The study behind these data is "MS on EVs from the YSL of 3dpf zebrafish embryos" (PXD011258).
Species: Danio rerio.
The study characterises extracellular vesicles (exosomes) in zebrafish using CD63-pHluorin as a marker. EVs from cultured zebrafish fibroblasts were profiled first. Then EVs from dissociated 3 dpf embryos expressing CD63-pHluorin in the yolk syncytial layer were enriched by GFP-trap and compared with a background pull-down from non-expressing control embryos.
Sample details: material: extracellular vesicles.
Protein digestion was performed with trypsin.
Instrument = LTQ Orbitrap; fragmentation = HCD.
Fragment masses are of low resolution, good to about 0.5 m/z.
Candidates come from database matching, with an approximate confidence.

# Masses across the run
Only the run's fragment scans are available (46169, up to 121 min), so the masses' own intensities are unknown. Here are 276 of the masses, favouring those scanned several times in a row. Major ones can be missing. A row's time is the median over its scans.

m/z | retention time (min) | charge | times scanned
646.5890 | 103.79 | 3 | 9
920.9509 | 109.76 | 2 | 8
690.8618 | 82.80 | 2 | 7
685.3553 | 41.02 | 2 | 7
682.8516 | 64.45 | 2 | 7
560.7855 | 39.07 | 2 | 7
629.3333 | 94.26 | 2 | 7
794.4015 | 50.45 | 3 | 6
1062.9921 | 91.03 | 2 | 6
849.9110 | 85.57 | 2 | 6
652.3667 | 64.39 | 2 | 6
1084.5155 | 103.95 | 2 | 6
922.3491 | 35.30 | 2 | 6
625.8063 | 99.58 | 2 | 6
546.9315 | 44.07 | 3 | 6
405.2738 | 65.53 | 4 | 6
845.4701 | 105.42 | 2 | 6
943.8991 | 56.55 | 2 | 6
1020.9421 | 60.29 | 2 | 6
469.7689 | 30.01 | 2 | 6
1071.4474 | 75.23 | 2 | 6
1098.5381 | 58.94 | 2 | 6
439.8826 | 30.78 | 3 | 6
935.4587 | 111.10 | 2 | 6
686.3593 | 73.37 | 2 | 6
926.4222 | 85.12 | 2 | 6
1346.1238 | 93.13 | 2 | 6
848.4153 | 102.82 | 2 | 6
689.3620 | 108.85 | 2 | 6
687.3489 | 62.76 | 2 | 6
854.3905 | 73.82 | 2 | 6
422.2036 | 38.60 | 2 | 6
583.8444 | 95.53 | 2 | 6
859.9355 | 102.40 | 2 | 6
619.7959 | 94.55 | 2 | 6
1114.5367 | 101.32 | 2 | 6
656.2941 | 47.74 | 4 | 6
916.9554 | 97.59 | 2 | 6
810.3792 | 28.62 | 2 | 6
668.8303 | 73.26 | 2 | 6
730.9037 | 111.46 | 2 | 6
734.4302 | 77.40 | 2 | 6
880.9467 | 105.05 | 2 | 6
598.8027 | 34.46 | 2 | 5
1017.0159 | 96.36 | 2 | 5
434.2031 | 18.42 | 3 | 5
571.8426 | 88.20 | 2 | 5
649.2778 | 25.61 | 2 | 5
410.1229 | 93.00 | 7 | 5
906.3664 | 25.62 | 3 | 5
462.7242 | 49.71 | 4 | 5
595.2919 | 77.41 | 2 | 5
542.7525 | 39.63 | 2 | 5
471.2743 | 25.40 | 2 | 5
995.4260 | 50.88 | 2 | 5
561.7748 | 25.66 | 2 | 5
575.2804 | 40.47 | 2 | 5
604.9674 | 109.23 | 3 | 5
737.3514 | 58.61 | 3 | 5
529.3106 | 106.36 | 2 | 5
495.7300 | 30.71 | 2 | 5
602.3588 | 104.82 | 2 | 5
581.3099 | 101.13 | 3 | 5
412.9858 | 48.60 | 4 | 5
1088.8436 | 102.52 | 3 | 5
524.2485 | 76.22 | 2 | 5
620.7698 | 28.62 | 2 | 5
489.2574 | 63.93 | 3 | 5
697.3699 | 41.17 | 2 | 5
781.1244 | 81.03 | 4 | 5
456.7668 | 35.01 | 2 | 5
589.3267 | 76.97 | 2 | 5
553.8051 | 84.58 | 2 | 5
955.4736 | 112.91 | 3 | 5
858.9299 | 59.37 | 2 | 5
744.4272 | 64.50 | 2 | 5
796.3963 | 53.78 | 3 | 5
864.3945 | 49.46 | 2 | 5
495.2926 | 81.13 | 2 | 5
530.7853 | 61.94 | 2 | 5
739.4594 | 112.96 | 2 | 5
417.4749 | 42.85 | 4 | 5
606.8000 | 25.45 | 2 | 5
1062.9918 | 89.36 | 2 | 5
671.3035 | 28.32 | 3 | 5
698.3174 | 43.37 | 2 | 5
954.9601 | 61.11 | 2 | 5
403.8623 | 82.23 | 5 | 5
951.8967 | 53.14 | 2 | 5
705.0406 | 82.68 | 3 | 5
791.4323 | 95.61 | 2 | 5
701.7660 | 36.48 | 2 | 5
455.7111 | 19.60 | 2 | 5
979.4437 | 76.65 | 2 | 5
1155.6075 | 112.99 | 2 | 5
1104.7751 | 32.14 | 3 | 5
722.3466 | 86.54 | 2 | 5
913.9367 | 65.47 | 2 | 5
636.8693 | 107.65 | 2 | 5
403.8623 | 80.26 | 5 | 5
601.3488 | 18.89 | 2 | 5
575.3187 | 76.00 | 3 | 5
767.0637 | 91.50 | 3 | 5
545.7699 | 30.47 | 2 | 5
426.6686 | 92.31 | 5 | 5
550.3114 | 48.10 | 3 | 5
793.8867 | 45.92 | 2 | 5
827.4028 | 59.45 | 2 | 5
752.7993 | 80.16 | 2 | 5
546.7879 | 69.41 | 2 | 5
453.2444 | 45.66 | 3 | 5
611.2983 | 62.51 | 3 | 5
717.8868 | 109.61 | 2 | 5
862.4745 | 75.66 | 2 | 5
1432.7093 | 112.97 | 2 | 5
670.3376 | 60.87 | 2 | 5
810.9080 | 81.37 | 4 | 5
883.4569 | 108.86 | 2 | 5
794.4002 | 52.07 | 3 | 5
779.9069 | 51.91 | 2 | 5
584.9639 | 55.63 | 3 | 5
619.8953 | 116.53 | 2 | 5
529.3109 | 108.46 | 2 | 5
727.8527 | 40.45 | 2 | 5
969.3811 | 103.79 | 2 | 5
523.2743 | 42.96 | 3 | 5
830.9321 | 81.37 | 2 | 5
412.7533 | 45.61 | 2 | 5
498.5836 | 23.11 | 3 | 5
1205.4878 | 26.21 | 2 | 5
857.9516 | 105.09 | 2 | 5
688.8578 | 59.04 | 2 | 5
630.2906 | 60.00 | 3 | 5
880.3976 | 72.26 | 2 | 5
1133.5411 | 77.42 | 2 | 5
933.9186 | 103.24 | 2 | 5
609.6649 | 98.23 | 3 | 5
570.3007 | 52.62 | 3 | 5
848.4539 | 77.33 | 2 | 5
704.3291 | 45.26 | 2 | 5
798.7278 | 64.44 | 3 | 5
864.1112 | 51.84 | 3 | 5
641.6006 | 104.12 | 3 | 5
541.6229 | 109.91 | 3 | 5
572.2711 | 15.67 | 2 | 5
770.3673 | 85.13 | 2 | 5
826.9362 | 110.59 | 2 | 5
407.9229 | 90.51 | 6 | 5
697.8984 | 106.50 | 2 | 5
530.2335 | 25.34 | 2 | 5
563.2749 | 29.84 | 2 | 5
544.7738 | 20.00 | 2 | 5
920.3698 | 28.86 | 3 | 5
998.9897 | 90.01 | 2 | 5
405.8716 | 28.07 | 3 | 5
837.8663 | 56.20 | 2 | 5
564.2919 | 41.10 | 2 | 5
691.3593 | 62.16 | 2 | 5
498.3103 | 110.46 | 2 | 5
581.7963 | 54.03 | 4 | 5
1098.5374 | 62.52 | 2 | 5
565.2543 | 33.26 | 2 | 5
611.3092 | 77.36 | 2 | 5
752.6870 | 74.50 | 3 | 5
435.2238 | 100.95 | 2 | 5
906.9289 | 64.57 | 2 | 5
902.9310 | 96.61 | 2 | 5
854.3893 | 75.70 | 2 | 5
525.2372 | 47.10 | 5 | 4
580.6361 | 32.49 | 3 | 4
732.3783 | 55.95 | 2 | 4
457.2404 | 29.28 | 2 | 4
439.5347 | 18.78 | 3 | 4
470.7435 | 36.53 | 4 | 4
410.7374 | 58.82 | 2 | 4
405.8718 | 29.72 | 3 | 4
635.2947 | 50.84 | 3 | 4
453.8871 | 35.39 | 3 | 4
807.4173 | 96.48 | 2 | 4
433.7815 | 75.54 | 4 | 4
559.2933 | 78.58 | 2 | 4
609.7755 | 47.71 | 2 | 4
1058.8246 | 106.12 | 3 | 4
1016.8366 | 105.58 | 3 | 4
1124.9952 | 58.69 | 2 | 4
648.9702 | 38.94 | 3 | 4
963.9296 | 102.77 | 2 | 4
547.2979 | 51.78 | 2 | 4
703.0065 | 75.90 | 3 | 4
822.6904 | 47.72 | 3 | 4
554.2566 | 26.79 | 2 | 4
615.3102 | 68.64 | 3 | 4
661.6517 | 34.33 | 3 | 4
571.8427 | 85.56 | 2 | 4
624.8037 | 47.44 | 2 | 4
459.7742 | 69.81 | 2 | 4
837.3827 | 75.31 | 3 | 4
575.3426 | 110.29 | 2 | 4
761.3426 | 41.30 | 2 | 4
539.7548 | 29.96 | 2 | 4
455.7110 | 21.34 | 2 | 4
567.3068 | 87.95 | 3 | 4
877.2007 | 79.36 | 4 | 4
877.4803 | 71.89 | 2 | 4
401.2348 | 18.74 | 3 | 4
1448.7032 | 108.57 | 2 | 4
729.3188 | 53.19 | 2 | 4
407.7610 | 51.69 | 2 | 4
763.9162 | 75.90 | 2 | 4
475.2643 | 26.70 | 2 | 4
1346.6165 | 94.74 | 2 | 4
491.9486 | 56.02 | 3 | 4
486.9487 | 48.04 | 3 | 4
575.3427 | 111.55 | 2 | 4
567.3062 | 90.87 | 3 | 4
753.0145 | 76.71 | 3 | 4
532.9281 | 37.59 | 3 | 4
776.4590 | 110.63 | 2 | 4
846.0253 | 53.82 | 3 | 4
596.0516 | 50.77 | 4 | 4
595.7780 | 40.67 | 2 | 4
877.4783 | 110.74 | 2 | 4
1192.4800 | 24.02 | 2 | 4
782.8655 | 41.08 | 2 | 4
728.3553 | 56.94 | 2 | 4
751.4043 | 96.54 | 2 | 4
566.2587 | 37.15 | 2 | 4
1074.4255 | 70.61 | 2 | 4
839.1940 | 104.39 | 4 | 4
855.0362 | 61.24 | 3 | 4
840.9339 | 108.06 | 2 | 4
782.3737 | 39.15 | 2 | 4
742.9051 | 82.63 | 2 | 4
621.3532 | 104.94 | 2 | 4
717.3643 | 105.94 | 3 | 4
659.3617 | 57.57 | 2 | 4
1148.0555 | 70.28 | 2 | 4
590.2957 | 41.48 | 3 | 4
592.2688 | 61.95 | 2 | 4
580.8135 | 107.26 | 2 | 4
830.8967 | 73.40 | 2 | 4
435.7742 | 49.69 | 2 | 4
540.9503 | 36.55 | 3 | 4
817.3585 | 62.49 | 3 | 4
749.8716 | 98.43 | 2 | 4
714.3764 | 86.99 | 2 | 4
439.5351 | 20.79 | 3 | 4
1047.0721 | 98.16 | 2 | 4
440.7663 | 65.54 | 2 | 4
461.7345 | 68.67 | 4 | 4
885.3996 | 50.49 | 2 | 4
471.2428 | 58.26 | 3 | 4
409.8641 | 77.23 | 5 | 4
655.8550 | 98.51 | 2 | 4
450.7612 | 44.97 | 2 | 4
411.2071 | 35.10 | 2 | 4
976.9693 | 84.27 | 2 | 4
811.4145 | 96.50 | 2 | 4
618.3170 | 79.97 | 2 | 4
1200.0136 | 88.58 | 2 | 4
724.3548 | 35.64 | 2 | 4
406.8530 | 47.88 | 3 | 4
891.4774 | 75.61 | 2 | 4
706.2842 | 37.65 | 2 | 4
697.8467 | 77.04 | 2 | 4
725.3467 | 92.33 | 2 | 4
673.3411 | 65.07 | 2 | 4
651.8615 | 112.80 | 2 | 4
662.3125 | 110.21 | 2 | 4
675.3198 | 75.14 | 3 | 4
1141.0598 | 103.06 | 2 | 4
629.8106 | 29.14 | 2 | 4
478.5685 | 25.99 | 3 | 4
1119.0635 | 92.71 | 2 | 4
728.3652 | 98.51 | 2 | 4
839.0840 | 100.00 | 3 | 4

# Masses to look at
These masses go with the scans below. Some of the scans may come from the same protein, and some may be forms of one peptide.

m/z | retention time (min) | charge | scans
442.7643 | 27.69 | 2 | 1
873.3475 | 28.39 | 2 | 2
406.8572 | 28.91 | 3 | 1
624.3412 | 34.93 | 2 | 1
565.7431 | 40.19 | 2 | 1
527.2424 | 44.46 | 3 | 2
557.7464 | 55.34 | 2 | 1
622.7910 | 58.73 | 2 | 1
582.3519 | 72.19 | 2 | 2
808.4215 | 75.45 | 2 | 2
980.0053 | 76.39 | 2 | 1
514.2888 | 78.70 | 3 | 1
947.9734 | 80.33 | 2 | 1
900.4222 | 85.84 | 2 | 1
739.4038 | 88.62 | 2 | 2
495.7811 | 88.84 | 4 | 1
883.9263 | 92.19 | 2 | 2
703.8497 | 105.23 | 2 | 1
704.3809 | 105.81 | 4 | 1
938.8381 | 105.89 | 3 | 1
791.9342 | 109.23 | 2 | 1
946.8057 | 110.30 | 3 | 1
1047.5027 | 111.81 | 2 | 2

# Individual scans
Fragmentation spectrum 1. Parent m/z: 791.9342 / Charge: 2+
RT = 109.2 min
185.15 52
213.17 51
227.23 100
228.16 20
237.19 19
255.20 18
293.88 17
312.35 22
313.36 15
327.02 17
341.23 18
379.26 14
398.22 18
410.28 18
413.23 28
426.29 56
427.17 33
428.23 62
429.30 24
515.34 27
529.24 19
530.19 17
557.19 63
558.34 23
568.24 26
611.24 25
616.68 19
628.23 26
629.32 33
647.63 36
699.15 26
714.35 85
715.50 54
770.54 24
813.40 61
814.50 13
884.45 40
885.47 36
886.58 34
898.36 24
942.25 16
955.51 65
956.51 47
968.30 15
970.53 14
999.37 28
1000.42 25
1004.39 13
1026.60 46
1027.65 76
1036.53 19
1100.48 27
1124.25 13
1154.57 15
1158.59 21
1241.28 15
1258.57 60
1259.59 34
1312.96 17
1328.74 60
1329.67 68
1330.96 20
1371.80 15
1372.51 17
Assigned peaks: 227.23 (a2), 237.19 (b2-H2O), 255.20 (b2), 398.22 (a4), 410.28 (y4-H2O), 426.29 (b4), 428.23 (y4), 429.30 (y4 iso1), 515.34 (y5), 529.24 (a5), 557.19 (b5), 558.34 (b5 iso1), 568.24 (y6-H2O), 611.24 (b6-NH3), 628.23 (b6), 714.35 (y8), 813.40 (y9), 814.50 (y9 iso1), 884.45 (y10), 955.51 (y11), 956.51 (y11 iso1), 1026.60 (y12), 1328.74 (y15)
Leading candidate: [Acetyl]-VIGNMAAAVGAASPALK (prob. 85%)

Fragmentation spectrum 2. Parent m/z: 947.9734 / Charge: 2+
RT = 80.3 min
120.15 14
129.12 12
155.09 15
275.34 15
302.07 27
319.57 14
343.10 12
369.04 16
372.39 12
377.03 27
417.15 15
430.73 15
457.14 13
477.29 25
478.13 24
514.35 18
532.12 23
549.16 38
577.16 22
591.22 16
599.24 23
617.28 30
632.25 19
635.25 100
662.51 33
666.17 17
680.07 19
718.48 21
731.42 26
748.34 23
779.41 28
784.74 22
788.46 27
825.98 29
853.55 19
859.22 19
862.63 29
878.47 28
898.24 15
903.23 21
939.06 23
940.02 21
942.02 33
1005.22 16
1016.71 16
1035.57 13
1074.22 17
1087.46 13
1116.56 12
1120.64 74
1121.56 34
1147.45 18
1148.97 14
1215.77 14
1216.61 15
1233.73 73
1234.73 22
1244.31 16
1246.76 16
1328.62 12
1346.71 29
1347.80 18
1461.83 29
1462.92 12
Assigned peaks: 120.15 (imm(F)), 129.12 (y1-H2O), 155.09 (b2-H2O), 275.34 (y2), 302.07 (b3-H2O), 417.15 (b4-NH3), 477.29 (y4), 532.12 (b5-NH3), 549.16 (b5), 617.28 (y6-H2O or y11++), 635.25 (y6), 662.51 (b6), 731.42 (y7-NH3 or y13++), 748.34 (y7), 788.46 (y14++), 939.06 (prec-H2O++), 1120.64 (y10), 1121.56 (y10 iso1), 1147.45 (b10), 1216.61 (y11-NH3), 1233.73 (y11), 1234.73 (y11 iso1), 1346.71 (y12), 1347.80 (y12 iso1), 1461.83 (y13), 1462.92 (y13 iso1)
Leading candidate: ATFNDILDQEIGTSDKK (prob. 99%)

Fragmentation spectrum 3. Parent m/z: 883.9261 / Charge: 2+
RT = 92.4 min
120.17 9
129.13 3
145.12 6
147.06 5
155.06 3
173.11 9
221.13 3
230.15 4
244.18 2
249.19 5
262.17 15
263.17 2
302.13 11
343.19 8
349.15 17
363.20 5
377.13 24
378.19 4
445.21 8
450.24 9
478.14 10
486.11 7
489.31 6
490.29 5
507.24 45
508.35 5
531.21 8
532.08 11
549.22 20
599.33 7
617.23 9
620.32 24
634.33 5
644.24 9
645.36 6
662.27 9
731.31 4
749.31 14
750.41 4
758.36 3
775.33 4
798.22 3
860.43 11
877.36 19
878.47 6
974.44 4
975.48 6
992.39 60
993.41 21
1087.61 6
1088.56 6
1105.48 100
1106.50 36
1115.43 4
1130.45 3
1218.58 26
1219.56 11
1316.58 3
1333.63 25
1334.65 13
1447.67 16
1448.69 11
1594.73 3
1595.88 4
Relative to scan 2, this peptide measures about 128.09 Da lighter. Recurring here: scan 2's b5 and b6. Shifted by that mass: that scan's y2 to 147.06 (y1 here), y4 to 349.15 (y3 here), y6 to 507.24 (y5 here), y7 to 620.32 (y6 here), y10 to 992.39 (y9 here).
Assigned peaks: 120.17 (imm(F)), 129.13 (y1-H2O), 145.12 (a2), 147.06 (y1), 155.06 (b2-H2O), 173.11 (b2), 244.18 (y2-H2O), 262.17 (y2), 302.13 (b3-H2O), 349.15 (y3), 450.24 (y4), 489.31 (y5-H2O), 507.24 (y5), 508.35 (y5 iso1), 531.21 (b5-H2O), 532.08 (b5-NH3), 549.22 (b5), 620.32 (y6), 634.33 (a6), 644.24 (b6-H2O), 662.27 (b6), 731.31 (y7-H2O), 749.31 (y7), 750.41 (y7 iso1), 758.36 (b7-NH3), 775.33 (b7), 860.43 (y8-NH3), 877.36 (y8), 878.47 (y8 iso1), 974.44 (y9-H2O), 975.48 (y9-NH3), 992.39 (y9), 993.41 (y9 iso1), 1087.61 (y10-H2O), 1088.56 (y10-NH3), 1105.48 (y10), 1106.50 (y10 iso1), 1130.45 (b10-NH3), 1218.58 (y11), 1219.56 (y11 iso1), 1316.58 (y12-NH3), 1333.63 (y12), 1334.65 (y12 iso1), 1447.67 (y13), 1448.69 (y13 iso1), 1594.73 (y14), 1595.88 (y14 iso1)
Leading candidate: ATFNDILDQEIGTSDK (prob. 99%)

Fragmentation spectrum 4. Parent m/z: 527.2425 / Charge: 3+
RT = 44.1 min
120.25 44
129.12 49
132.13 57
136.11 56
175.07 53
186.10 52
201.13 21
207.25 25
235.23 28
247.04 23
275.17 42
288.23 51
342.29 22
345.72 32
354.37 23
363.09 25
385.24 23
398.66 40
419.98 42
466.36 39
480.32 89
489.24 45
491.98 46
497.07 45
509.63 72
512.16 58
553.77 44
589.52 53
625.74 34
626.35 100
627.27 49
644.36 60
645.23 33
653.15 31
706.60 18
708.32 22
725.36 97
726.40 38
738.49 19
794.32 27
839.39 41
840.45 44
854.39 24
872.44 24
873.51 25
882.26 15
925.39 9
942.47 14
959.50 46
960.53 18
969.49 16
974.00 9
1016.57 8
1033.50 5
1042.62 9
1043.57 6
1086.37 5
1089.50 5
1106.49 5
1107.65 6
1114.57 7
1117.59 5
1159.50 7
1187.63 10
Assigned peaks: 120.25 (imm(F)), 175.07 (y1), 247.04 (a2), 275.17 (b2), 288.23 (y2), 345.72 (b6-H2O++), 354.37 (y6-H2O++ or b6++), 363.09 (y6++), 480.32 (y8++), 489.24 (y12+++), 512.16 (y4), 553.77 (y9++), 589.52 (y10++), 626.35 (y5), 627.27 (y5 iso1), 653.15 (y11++), 708.32 (b6), 725.36 (y6), 726.40 (y6 iso1), 872.44 (y7), 942.47 (y8-NH3), 959.50 (y8), 960.53 (y8 iso1), 1089.50 (y9-NH3), 1106.49 (y9), 1159.50 (y10-H2O)
Leading candidate: NC[Carbamidomethyl]QAM[Oxidation]SFVNSHLR (prob. 99%)

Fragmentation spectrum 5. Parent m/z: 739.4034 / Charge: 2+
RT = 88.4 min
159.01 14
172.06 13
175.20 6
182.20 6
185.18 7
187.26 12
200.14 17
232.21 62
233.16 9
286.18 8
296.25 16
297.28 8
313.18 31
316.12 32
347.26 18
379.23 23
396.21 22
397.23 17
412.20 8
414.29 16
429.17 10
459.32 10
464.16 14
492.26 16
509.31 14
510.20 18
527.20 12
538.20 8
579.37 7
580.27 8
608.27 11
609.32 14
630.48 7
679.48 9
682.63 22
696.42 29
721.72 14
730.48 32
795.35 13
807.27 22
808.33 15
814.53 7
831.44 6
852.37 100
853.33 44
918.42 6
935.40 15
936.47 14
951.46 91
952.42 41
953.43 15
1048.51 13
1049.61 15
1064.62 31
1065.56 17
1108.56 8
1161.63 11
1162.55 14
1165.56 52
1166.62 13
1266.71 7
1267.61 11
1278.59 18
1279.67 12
Assigned peaks: 172.06 (a2), 175.20 (y1), 182.20 (b2-H2O), 200.14 (b2), 232.21 (y2), 296.25 (b3-NH3), 313.18 (b3), 347.26 (y3), 396.21 (b4-H2O), 414.29 (b4), 492.26 (y4-H2O), 509.31 (b5-H2O), 510.20 (y4), 527.20 (b5), 608.27 (b6-H2O), 609.32 (y5 or b6-NH3), 696.42 (y6), 730.48 (prec-H2O++), 795.35 (y7), 852.37 (y8), 853.33 (y8 iso1), 951.46 (y9), 952.42 (y9 iso1), 1064.62 (y10), 1065.56 (y10 iso1), 1165.56 (y11), 1166.62 (y11 iso1), 1278.59 (y12), 1279.67 (y12 iso1)
Leading candidate: QALTLVGVSVYN[Deamidated]GR (prob. 98%)

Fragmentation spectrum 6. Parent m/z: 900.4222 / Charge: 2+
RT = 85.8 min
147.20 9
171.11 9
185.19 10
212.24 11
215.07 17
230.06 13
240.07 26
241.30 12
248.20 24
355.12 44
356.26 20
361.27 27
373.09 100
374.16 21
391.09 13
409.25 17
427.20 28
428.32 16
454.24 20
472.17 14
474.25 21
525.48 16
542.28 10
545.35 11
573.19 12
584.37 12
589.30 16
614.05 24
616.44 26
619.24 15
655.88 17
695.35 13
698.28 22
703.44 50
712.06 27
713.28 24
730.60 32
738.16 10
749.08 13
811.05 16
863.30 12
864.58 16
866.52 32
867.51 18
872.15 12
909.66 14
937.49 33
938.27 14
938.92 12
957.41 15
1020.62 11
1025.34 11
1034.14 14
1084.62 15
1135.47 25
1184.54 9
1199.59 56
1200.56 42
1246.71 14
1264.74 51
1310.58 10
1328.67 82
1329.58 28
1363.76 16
Assigned peaks: 147.20 (y1), 230.06 (a2 or y2-H2O), 240.07 (b2-H2O), 248.20 (y2), 355.12 (b3-H2O), 361.27 (y3), 373.09 (b3), 374.16 (b3 iso1), 454.24 (b4-H2O), 472.17 (b4), 474.25 (y4), 545.35 (y5), 573.19 (a5), 616.44 (y6), 698.28 (b6-H2O), 703.44 (y7), 863.30 (b7), 866.52 (y8), 867.51 (y8 iso1), 937.49 (y9), 1084.62 (y10), 1184.54 (b10), 1199.59 (y11), 1200.56 (y11 iso1), 1328.67 (y12), 1329.58 (y12 iso1)
Leading candidate: [Acetyl]-TNDVEDM[Oxidation]AYSAALLTK (prob. 65%)

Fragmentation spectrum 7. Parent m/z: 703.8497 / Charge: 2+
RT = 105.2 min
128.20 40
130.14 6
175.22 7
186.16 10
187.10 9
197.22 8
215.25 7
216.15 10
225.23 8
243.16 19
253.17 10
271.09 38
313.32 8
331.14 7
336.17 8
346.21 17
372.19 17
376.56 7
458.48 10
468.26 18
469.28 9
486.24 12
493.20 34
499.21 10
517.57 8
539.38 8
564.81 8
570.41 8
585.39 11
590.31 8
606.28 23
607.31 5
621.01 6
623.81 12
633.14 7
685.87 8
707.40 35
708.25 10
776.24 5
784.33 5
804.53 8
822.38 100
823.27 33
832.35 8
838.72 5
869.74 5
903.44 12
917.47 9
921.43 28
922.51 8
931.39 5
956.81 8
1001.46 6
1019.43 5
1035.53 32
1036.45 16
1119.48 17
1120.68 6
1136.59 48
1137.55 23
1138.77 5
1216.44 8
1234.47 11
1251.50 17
Assigned peaks: 128.20 (a1), 175.22 (y1), 243.16 (a2), 253.17 (b2-H2O), 271.09 (b2), 346.21 (y3), 372.19 (b3), 468.26 (b4-H2O), 486.24 (b4), 493.20 (y4), 585.39 (b5), 606.28 (y5), 607.31 (y5 iso1), 707.40 (y6), 708.25 (y6 iso1), 784.33 (b7-NH3), 804.53 (y7-H2O), 822.38 (y7), 823.27 (y7 iso1), 903.44 (y8-H2O), 921.43 (y8), 922.51 (y8 iso1), 1035.53 (y9), 1036.45 (y9 iso1), 1119.48 (y10-NH3), 1136.59 (y10), 1137.55 (y10 iso1), 1251.50 (y11)
Leading candidate: [Acetyl]-IDTNVDTLFGNR (prob. 85%)

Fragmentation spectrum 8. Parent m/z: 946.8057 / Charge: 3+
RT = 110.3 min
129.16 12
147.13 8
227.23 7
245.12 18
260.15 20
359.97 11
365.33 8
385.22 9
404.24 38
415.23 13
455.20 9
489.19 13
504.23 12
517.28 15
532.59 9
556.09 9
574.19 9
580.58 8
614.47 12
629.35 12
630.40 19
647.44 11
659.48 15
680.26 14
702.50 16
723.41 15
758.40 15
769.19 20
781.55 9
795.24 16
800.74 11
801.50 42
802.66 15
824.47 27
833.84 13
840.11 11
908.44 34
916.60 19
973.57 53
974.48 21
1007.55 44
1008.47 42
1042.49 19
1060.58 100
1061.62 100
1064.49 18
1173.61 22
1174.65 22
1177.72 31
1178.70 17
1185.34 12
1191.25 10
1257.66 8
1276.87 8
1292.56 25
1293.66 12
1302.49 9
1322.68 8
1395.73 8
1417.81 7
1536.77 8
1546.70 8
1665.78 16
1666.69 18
Assigned peaks: 129.16 (y1-H2O), 147.13 (y1), 260.15 (y2), 404.24 (y4), 455.20 (b8++), 504.23 (b9++), 517.28 (y5), 630.40 (y6), 702.50 (b13-H2O++), 723.41 (b6), 769.19 (b14++), 801.50 (y8), 802.66 (y8 iso1), 824.47 (b15-H2O++), 833.84 (b15++), 908.44 (b8), 916.60 (y9 or y18++), 973.57 (y10), 974.48 (y10 iso1), 1007.55 (b9), 1042.49 (y11-H2O), 1060.58 (y11), 1064.49 (b10), 1173.61 (y12), 1177.72 (y23++ or b11), 1292.56 (b12), 1293.66 (b12 iso1), 1417.81 (y14), 1536.77 (b14), 1546.70 (y15), 1665.78 (b15), 1666.69 (b15 iso1)
Leading candidate: [Acetyl]-ISLEHTGQVGLDEDEISGDGNLLGSIK (prob. 25%)

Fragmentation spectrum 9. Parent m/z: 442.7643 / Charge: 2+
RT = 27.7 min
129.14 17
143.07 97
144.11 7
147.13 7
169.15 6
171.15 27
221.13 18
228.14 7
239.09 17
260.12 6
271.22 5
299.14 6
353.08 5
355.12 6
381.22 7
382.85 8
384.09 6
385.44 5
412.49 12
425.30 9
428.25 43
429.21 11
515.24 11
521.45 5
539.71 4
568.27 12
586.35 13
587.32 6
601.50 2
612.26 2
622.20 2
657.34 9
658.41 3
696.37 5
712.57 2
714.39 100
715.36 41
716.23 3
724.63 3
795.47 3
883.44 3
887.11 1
Relative to scan 1, the neutral mass is about 698.34 Da lighter. Shared peaks include scan 1's y4, y5 and y8.
Assigned peaks: 129.14 (y1-H2O), 143.07 (a2), 147.13 (y1), 171.15 (b2), 228.14 (b3), 260.12 (y2), 271.22 (a4), 299.14 (b4), 428.25 (y4), 429.21 (y4 iso1), 515.24 (y5), 568.27 (y6-H2O), 586.35 (y6), 587.32 (y6 iso1), 657.34 (y7), 658.41 (y7 iso1), 696.37 (y8-H2O), 714.39 (y8), 715.36 (y8 iso1), 795.47 (y9-H2O)
Leading candidate: AVGAASPALK (prob. 99%)

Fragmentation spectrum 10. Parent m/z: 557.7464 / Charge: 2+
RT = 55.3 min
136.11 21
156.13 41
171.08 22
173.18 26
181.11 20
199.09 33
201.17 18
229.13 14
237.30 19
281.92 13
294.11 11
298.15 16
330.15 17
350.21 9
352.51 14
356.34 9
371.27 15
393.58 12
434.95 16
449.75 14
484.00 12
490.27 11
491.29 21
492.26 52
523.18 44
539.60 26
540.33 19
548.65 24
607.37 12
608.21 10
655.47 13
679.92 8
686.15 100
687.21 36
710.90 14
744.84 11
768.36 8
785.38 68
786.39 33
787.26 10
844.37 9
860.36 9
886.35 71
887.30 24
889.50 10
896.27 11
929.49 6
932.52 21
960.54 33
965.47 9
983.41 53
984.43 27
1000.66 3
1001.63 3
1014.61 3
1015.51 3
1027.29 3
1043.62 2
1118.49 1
Assigned peaks: 136.11 (imm(Y)), 201.17 (a2), 229.13 (b2), 330.15 (b3), 492.26 (y8++), 523.18 (y4), 548.65 (prec-H2O++), 686.15 (y5), 687.21 (y5 iso1), 785.38 (y6), 786.39 (y6 iso1), 886.35 (y7), 887.30 (y7 iso1), 983.41 (y8), 984.43 (y8 iso1)
Leading candidate: MPTVYGMC[Carbamidomethyl]R (prob. 98%)

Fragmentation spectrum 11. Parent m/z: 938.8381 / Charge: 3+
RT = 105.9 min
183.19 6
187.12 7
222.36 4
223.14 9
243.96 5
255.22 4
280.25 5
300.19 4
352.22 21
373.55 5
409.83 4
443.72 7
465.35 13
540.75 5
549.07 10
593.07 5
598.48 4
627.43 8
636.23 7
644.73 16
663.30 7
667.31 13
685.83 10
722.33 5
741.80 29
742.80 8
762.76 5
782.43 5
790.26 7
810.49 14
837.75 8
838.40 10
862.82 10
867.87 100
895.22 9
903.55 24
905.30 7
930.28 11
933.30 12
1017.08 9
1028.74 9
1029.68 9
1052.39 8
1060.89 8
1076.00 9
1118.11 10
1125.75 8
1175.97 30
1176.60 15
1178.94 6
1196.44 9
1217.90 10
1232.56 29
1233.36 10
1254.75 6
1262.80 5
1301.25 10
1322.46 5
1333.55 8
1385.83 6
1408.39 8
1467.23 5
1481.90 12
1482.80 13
Assigned peaks: 187.12 (a2), 352.22 (b3), 465.35 (b4), 667.31 (b12++ or a6), 741.80 (y13++), 782.43 (b7), 867.87 (y23+++), 905.30 (y24+++), 1017.08 (y18++), 1028.74 (y9), 1060.89 (y19++), 1118.11 (y20++), 1125.75 (y10-H2O), 1175.97 (y21++), 1196.44 (b11), 1232.56 (y22++), 1254.75 (y11-NH3), 1333.55 (b12), 1481.90 (y13), 1482.80 (y13 iso1)
Leading candidate: TLHLDDSIDSVHPIQDKDAILSILR (prob. 90%)

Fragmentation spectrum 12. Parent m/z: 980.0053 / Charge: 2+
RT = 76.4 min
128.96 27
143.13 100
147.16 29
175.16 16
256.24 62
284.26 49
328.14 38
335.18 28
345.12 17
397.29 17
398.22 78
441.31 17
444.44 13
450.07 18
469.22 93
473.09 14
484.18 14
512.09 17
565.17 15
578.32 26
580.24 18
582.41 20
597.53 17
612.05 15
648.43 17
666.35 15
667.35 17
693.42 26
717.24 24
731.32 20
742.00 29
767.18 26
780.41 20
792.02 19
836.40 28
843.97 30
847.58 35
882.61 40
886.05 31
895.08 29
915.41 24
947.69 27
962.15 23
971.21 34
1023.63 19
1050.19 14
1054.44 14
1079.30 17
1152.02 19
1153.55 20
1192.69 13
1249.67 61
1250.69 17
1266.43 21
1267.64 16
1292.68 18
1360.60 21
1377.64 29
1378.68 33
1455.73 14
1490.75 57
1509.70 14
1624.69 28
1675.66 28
Assigned peaks: 128.96 (y1-H2O), 143.13 (a1), 147.16 (y1), 256.24 (a2), 284.26 (b2), 328.14 (y3-NH3), 345.12 (y3), 398.22 (b3), 441.31 (a4), 469.22 (b4), 565.17 (b5-NH3), 582.41 (b5), 648.43 (y6), 693.42 (b6-NH3), 731.32 (y7-H2O), 836.40 (y8), 886.05 (y17-H2O++), 895.08 (y17++), 971.21 (prec-H2O++), 1192.69 (y11 or b11-H2O), 1249.67 (y12), 1250.69 (y12 iso1), 1360.60 (y13-NH3), 1377.64 (y13), 1490.75 (y14), 1675.66 (y16)
Leading candidate: [Carbamidomethyl]-ILNALQGNEISTSTDPTK (prob. 80%)

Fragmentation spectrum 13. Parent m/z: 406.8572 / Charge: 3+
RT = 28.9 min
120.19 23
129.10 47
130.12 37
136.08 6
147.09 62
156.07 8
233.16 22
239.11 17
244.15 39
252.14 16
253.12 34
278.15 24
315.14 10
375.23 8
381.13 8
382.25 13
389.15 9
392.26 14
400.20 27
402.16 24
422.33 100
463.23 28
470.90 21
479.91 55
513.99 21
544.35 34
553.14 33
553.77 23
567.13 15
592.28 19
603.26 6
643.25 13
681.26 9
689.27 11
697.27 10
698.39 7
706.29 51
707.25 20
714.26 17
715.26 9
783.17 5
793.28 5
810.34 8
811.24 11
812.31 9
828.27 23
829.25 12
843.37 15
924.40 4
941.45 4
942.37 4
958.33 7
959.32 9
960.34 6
Assigned peaks: 120.19 (imm(F)), 129.10 (y1-H2O), 147.09 (y1), 233.16 (a2), 278.15 (y2), 375.23 (y3-NH3), 392.26 (y3), 422.33 (y7++), 463.23 (y4), 479.91 (y8++), 544.35 (y9-H2O++), 553.14 (y9++), 592.28 (y5), 689.27 (y6-NH3), 706.29 (y6), 707.25 (y6 iso1), 810.34 (b7-NH3), 843.37 (y7), 924.40 (b8-NH3), 941.45 (b8), 958.33 (y8)
Leading candidate: IFDHNEANMK (prob. 99%)

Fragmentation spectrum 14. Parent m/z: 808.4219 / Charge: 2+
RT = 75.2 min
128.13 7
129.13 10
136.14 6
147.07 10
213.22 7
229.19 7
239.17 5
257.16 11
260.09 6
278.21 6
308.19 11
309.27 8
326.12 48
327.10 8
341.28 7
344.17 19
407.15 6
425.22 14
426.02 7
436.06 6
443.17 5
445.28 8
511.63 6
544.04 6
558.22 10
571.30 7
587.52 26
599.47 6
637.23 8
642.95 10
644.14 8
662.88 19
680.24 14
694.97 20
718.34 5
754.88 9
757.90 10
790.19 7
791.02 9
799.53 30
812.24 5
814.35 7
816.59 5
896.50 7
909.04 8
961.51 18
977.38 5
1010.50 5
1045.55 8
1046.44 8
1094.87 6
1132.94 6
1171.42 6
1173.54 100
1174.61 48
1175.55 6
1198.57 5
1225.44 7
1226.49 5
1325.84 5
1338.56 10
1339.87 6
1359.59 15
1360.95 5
Assigned peaks: 128.13 (a1), 129.13 (y1-H2O), 147.07 (y1), 229.19 (a2), 239.17 (b2-H2O), 257.16 (b2), 260.09 (y2-H2O), 278.21 (y2), 326.12 (b3-H2O), 344.17 (b3), 425.22 (b4-H2O), 443.17 (b4), 587.52 (y10++), 637.23 (b6-H2O), 680.24 (y12++), 799.53 (prec-H2O++), 814.35 (y7-H2O), 961.51 (y8), 1173.54 (y10), 1174.61 (y10 iso1), 1225.44 (b11), 1226.49 (b11 iso1), 1338.56 (b12), 1359.59 (y12)
Leading candidate: [Acetyl]-LTSVPDEGREVLMK (prob. 85%)

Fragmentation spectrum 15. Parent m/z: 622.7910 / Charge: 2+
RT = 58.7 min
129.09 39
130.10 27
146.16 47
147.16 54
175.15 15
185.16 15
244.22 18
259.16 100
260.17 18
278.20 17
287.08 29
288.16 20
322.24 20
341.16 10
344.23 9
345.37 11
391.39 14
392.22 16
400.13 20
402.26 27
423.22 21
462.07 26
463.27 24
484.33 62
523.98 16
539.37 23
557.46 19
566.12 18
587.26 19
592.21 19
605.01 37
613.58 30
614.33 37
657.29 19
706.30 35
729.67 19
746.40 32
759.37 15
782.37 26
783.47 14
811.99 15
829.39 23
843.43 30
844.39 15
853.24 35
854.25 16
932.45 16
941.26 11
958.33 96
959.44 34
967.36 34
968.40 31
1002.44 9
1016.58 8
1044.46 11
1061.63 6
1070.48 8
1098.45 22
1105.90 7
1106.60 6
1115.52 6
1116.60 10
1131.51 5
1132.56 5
Assigned peaks: 129.09 (y1-H2O), 147.16 (y1), 259.16 (a2), 278.20 (y2), 287.08 (b2), 392.22 (y3), 402.26 (b3), 463.27 (y4), 484.33 (b8++), 539.37 (b4), 592.21 (y5), 613.58 (prec-H2O++), 706.30 (y6), 782.37 (b6), 783.47 (b6 iso1), 843.43 (y7), 844.39 (y7 iso1), 853.24 (b7), 854.25 (b7 iso1), 958.33 (y8), 959.44 (y8 iso1), 967.36 (b8), 1070.48 (a9), 1098.45 (b9)
Leading candidate: [Delta:H(2)C(2)]-IFDHNEANMK (prob. 40%)

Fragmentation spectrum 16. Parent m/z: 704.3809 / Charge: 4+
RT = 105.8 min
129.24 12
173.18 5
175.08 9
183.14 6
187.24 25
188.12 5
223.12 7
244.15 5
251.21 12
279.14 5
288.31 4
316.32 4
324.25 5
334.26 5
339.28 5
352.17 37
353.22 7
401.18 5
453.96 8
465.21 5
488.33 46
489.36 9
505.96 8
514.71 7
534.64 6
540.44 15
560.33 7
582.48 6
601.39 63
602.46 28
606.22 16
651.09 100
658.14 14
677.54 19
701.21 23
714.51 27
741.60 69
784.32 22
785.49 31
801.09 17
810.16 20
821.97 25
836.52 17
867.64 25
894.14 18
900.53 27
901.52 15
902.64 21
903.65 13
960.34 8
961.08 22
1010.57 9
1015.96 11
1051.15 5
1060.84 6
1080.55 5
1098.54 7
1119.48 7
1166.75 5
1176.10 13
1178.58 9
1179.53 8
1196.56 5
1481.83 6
The same neutral mass as scan 11, at another charge and at about the same time. Shared peaks include that scan's b3, b4, b11, y13, y13++, y19++, y21++ and y23+++.
Assigned peaks: 175.08 (y1), 288.31 (y2), 324.25 (a3), 334.26 (b3-H2O), 352.17 (b3), 353.22 (b3 iso1), 401.18 (y3), 465.21 (b4), 488.33 (y4), 489.36 (y4 iso1), 540.44 (y14+++ or b10-H2O++), 601.39 (y5), 602.46 (y5 iso1), 677.54 (b18+++), 701.21 (b19+++), 714.51 (y6), 741.60 (y13++), 784.32 (y21+++), 785.49 (y7), 801.09 (y14-H2O++), 810.16 (y14++), 821.97 (y22+++), 836.52 (b15++), 867.64 (y23+++), 894.14 (b16++ or y16-H2O++), 900.53 (y8), 901.52 (y8 iso1), 1010.57 (b9 or y9-H2O), 1015.96 (b18++), 1051.15 (b19++), 1060.84 (y19++), 1098.54 (b20-H2O++), 1166.75 (y21-H2O++), 1176.10 (y21++), 1178.58 (b11-H2O), 1179.53 (b11-H2O iso1), 1196.56 (b11), 1481.83 (y13)
Leading candidate: TLHLDDSIDSVHPIQDKDAILSILR (prob. 99%)

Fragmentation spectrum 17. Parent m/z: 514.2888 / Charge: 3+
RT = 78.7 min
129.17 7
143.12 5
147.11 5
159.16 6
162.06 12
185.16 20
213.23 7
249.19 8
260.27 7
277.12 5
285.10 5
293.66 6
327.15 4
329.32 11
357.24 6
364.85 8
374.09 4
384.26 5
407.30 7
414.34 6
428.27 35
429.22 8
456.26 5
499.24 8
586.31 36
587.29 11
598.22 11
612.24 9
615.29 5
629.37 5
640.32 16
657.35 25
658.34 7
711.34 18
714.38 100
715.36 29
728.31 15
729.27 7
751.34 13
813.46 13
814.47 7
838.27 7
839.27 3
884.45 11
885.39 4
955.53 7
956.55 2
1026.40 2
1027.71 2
Relative to scan 1, the neutral mass is about 42.01 Da lighter. The peaks in common include that scan's y4, y8 and y9. Moved by the same mass: that scan's b2 to 213.23, b4 to 384.26.
Assigned peaks: 129.17 (y1-H2O), 147.11 (y1), 185.16 (a2), 213.23 (b2), 260.27 (y2), 329.32 (y7++ or b7++), 364.85 (b8++), 384.26 (b4), 407.30 (y9++), 414.34 (b9++), 428.27 (y4), 429.22 (y4 iso1), 586.31 (y6 or b6), 640.32 (b7-NH3 or y7-NH3), 657.35 (y7 or b7), 711.34 (b8-NH3), 714.38 (y8), 715.36 (y8 iso1), 728.31 (b8), 729.27 (b8 iso1), 813.46 (y9), 814.47 (y9 iso1), 884.45 (y10 or b10)
Leading candidate: VIGNMAAAVGAASPALK (prob. 98%)

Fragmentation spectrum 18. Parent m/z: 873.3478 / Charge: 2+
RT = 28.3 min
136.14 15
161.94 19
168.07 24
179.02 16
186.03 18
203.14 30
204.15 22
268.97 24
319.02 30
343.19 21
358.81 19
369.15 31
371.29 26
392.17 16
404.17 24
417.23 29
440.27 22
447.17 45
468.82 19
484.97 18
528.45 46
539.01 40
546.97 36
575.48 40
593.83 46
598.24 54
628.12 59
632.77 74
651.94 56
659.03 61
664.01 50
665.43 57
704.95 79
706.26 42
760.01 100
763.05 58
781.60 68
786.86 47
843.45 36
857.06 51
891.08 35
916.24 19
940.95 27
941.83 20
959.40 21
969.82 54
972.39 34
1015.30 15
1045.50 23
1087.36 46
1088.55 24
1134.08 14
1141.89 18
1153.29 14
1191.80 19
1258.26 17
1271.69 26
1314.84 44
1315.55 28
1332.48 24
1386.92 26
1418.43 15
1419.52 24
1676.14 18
Assigned peaks: 179.02 (y1), 203.14 (b2), 343.19 (b4-H2O), 404.17 (a5), 447.17 (y3), 706.26 (y6), 843.45 (y7), 972.39 (y8), 1087.36 (y9), 1088.55 (y9 iso1), 1314.84 (y11), 1418.43 (b14-H2O), 1419.52 (b14-NH3)
Leading candidate: SDASANLDEHTASHMC[Carbamidomethyl] (prob. 99%)

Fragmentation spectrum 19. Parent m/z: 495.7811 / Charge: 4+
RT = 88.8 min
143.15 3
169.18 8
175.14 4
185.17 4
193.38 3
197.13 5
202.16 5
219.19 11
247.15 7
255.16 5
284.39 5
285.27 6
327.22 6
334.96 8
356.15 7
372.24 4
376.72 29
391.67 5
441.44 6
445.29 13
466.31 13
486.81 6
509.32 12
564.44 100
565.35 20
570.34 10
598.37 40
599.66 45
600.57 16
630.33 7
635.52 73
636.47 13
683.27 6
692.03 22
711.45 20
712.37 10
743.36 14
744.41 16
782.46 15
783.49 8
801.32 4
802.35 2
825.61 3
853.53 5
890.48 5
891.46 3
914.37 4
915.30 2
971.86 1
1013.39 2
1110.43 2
Assigned peaks: 175.14 (y1), 197.13 (b2-NH3), 327.22 (b3), 356.15 (b7++), 376.72 (y9+++), 391.67 (b8++), 445.29 (y3), 466.31 (y7++), 509.32 (b5-H2O), 564.44 (y9++), 570.34 (a6), 598.37 (b6), 599.66 (y10++), 635.52 (y11++), 692.03 (y12++), 711.45 (b7), 712.37 (b7 iso1), 782.46 (b8), 783.49 (b8 iso1), 801.32 (y6-NH3), 802.35 (y6-NH3 iso1), 853.53 (b9), 914.37 (y7-NH3), 915.30 (y7-NH3 iso1)
Leading candidate: RGLISALAAPVLEEDRNR (prob. 90%)

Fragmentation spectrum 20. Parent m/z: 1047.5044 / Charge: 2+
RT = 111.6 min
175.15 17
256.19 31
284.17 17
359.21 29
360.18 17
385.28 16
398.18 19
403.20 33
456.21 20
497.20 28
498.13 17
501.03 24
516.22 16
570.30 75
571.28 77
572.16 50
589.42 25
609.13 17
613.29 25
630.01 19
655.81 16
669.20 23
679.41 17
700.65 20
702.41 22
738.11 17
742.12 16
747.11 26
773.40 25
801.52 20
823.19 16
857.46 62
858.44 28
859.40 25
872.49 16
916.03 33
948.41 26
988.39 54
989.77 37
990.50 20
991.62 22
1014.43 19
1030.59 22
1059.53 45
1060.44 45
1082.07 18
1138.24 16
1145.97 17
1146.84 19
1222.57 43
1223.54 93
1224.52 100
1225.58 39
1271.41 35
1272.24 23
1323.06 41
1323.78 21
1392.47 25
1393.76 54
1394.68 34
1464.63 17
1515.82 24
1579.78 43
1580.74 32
Assigned peaks: 175.15 (y1 or b2), 256.19 (b3-H2O), 359.21 (y3), 385.28 (b4-H2O), 403.20 (b4), 456.21 (y4-NH3), 516.22 (b5), 570.30 (y5), 613.29 (b6-H2O), 702.41 (b7), 773.40 (b8), 857.46 (y8), 858.44 (y8 iso1), 872.49 (b9), 988.39 (y9), 1059.53 (y10), 1222.57 (y11)
Leading candidate: SSVEIDAAVYAMGMVPNPSR (prob. 99%)

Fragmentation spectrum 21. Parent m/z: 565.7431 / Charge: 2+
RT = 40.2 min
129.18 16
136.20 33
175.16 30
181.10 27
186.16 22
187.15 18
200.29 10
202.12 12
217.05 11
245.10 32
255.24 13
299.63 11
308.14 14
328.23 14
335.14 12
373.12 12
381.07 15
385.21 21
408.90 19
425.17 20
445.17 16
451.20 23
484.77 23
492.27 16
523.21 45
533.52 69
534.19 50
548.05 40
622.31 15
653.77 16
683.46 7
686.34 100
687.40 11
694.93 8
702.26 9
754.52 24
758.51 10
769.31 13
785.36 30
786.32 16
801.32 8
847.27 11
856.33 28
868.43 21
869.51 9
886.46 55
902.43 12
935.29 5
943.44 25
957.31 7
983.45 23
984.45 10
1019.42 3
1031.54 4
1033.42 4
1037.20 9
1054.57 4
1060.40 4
Compared with scan 10, the neutral mass is about 15.99 Da heavier. The peaks in common include that scan's y4, y5, y6, y7, y8 and y8++. Moved by the same mass: that scan's b2 to 245.10.
Assigned peaks: 136.20 (imm(Y)), 175.16 (y1), 217.05 (a2), 245.10 (b2), 328.23 (b3-H2O), 335.14 (y2), 445.17 (b4), 492.27 (y8++), 523.21 (y4), 686.34 (y5), 687.40 (y5 iso1), 785.36 (y6), 786.32 (y6 iso1), 868.43 (y7-H2O), 869.51 (y7-H2O iso1), 886.46 (y7), 983.45 (y8), 984.45 (y8 iso1)
Leading candidate: M[Oxidation]PTVYGMC[Carbamidomethyl]R (prob. 99%)

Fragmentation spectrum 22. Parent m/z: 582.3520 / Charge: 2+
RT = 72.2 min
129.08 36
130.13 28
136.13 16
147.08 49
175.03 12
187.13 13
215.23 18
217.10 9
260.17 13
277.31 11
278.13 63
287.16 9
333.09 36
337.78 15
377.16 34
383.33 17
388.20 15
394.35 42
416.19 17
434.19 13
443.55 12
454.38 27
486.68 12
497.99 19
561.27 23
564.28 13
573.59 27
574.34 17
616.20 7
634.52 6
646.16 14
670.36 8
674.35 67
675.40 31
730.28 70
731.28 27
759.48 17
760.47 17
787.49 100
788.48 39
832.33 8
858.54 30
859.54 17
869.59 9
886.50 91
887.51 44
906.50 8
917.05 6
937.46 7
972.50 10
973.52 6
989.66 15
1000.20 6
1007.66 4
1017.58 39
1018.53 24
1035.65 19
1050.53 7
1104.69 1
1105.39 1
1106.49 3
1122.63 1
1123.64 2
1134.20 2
Assigned peaks: 129.08 (a1 or y1-H2O), 136.13 (imm(Y)), 147.08 (y1), 260.17 (y2-H2O), 278.13 (y2), 337.78 (b6++), 377.16 (y3), 394.35 (b7++), 561.27 (b5), 573.59 (prec-H2O++), 674.35 (b6), 675.40 (b6 iso1), 759.48 (a7), 787.49 (b7), 788.48 (b7 iso1), 869.59 (b8-NH3), 886.50 (b8), 887.51 (b8 iso1), 1007.66 (y9), 1017.58 (b9), 1018.53 (b9 iso1)
Leading candidate: RVAAYLIVMK (prob. 99%)

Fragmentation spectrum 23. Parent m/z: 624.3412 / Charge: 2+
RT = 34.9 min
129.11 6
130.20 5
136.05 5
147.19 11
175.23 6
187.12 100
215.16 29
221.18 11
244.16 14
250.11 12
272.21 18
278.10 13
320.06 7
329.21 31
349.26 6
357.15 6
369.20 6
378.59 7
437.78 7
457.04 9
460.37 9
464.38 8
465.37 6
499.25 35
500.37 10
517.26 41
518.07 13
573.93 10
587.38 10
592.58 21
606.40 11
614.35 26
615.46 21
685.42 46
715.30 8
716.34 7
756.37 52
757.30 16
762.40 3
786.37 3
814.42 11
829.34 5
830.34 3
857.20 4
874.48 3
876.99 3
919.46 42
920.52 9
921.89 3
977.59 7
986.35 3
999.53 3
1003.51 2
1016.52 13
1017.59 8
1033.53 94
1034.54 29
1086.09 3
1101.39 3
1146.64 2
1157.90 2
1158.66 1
Assigned peaks: 136.05 (imm(Y)), 175.23 (y1), 187.12 (a2), 215.16 (b2), 272.21 (y2), 329.21 (b3), 460.37 (y8++), 464.38 (a4), 499.25 (y4), 500.37 (y4 iso1), 517.26 (y9++), 573.93 (y10++), 614.35 (y5), 685.42 (y6), 756.37 (y7), 757.30 (y7 iso1), 919.46 (y8), 920.52 (y8 iso1), 1016.52 (y9-NH3), 1017.59 (y9-NH3 iso1), 1033.53 (y9), 1034.54 (y9 iso1), 1146.64 (y10)
Leading candidate: TINYAADKVPR (prob. 99%)

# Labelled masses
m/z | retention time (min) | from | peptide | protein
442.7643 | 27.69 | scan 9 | AVGAASPALK | apobb.1
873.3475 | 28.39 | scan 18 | SDASANLDEHTASHMC[Carbamidomethyl] | apobb.1
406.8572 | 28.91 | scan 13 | IFDHNEANMK | apobb.1
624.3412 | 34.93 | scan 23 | TINYAADKVPR | apobb.1
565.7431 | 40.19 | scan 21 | M[Oxidation]PTVYGMC[Carbamidomethyl]R | apobb.1
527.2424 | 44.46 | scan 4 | NC[Carbamidomethyl]QAM[Oxidation]SFVNSHLR | apobb.1
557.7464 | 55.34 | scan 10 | MPTVYGMC[Carbamidomethyl]R | apobb.1
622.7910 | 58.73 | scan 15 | [Delta:H(2)C(2)]-IFDHNEANMK (only a guess) | apobb.1, if the peptide is right
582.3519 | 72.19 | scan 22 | RVAAYLIVMK | apobb.1
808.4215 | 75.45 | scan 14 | [Acetyl]-LTSVPDEGREVLMK | apobb.1
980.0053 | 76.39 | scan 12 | [Carbamidomethyl]-ILNALQGNEISTSTDPTK (uncertain) | apobb.1, if the peptide is right
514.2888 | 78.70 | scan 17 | VIGNMAAAVGAASPALK | apobb.1
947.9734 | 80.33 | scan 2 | ATFNDILDQEIGTSDKK | apobb.1
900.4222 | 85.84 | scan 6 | [Acetyl]-TNDVEDM[Oxidation]AYSAALLTK (uncertain) | apobb.1, if the peptide is right
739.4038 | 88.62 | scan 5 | QALTLVGVSVYN[Deamidated]GR | apobb.1
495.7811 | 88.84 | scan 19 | RGLISALAAPVLEEDRNR | apobb.1
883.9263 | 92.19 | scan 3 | ATFNDILDQEIGTSDK | apobb.1
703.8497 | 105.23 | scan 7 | [Acetyl]-IDTNVDTLFGNR | apobb.1
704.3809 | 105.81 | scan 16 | TLHLDDSIDSVHPIQDKDAILSILR | apobb.1
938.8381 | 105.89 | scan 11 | TLHLDDSIDSVHPIQDKDAILSILR | apobb.1
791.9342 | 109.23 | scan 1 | [Acetyl]-VIGNMAAAVGAASPALK | apobb.1
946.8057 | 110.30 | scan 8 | [Acetyl]-ISLEHTGQVGLDEDEISGDGNLLGSIK (only a guess) | apobb.1, if the peptide is right
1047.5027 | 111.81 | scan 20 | SSVEIDAAVYAMGMVPNPSR | apobb.1

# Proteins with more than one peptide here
- Scans 1, 2, 3, 4, 5, 7, 9, 10, 11, 13, 14, 16, 17, 18, 19, 20, 21, 22 and 23: 16 peptides of Apolipoprotein Bb, tandem duplicate 1 isoform X1 (apobb.1, A0A8M2B7H0). These scans cover residues 141-158, 160-168, 264-312, 386-405, 472-488, 514-527, 539-548, 567-579, 685-695, 1160-1176, 1542-1553 and 1571-1586 of its 3739 residues. Scans 6, 8, 12 and 15 may belong here too.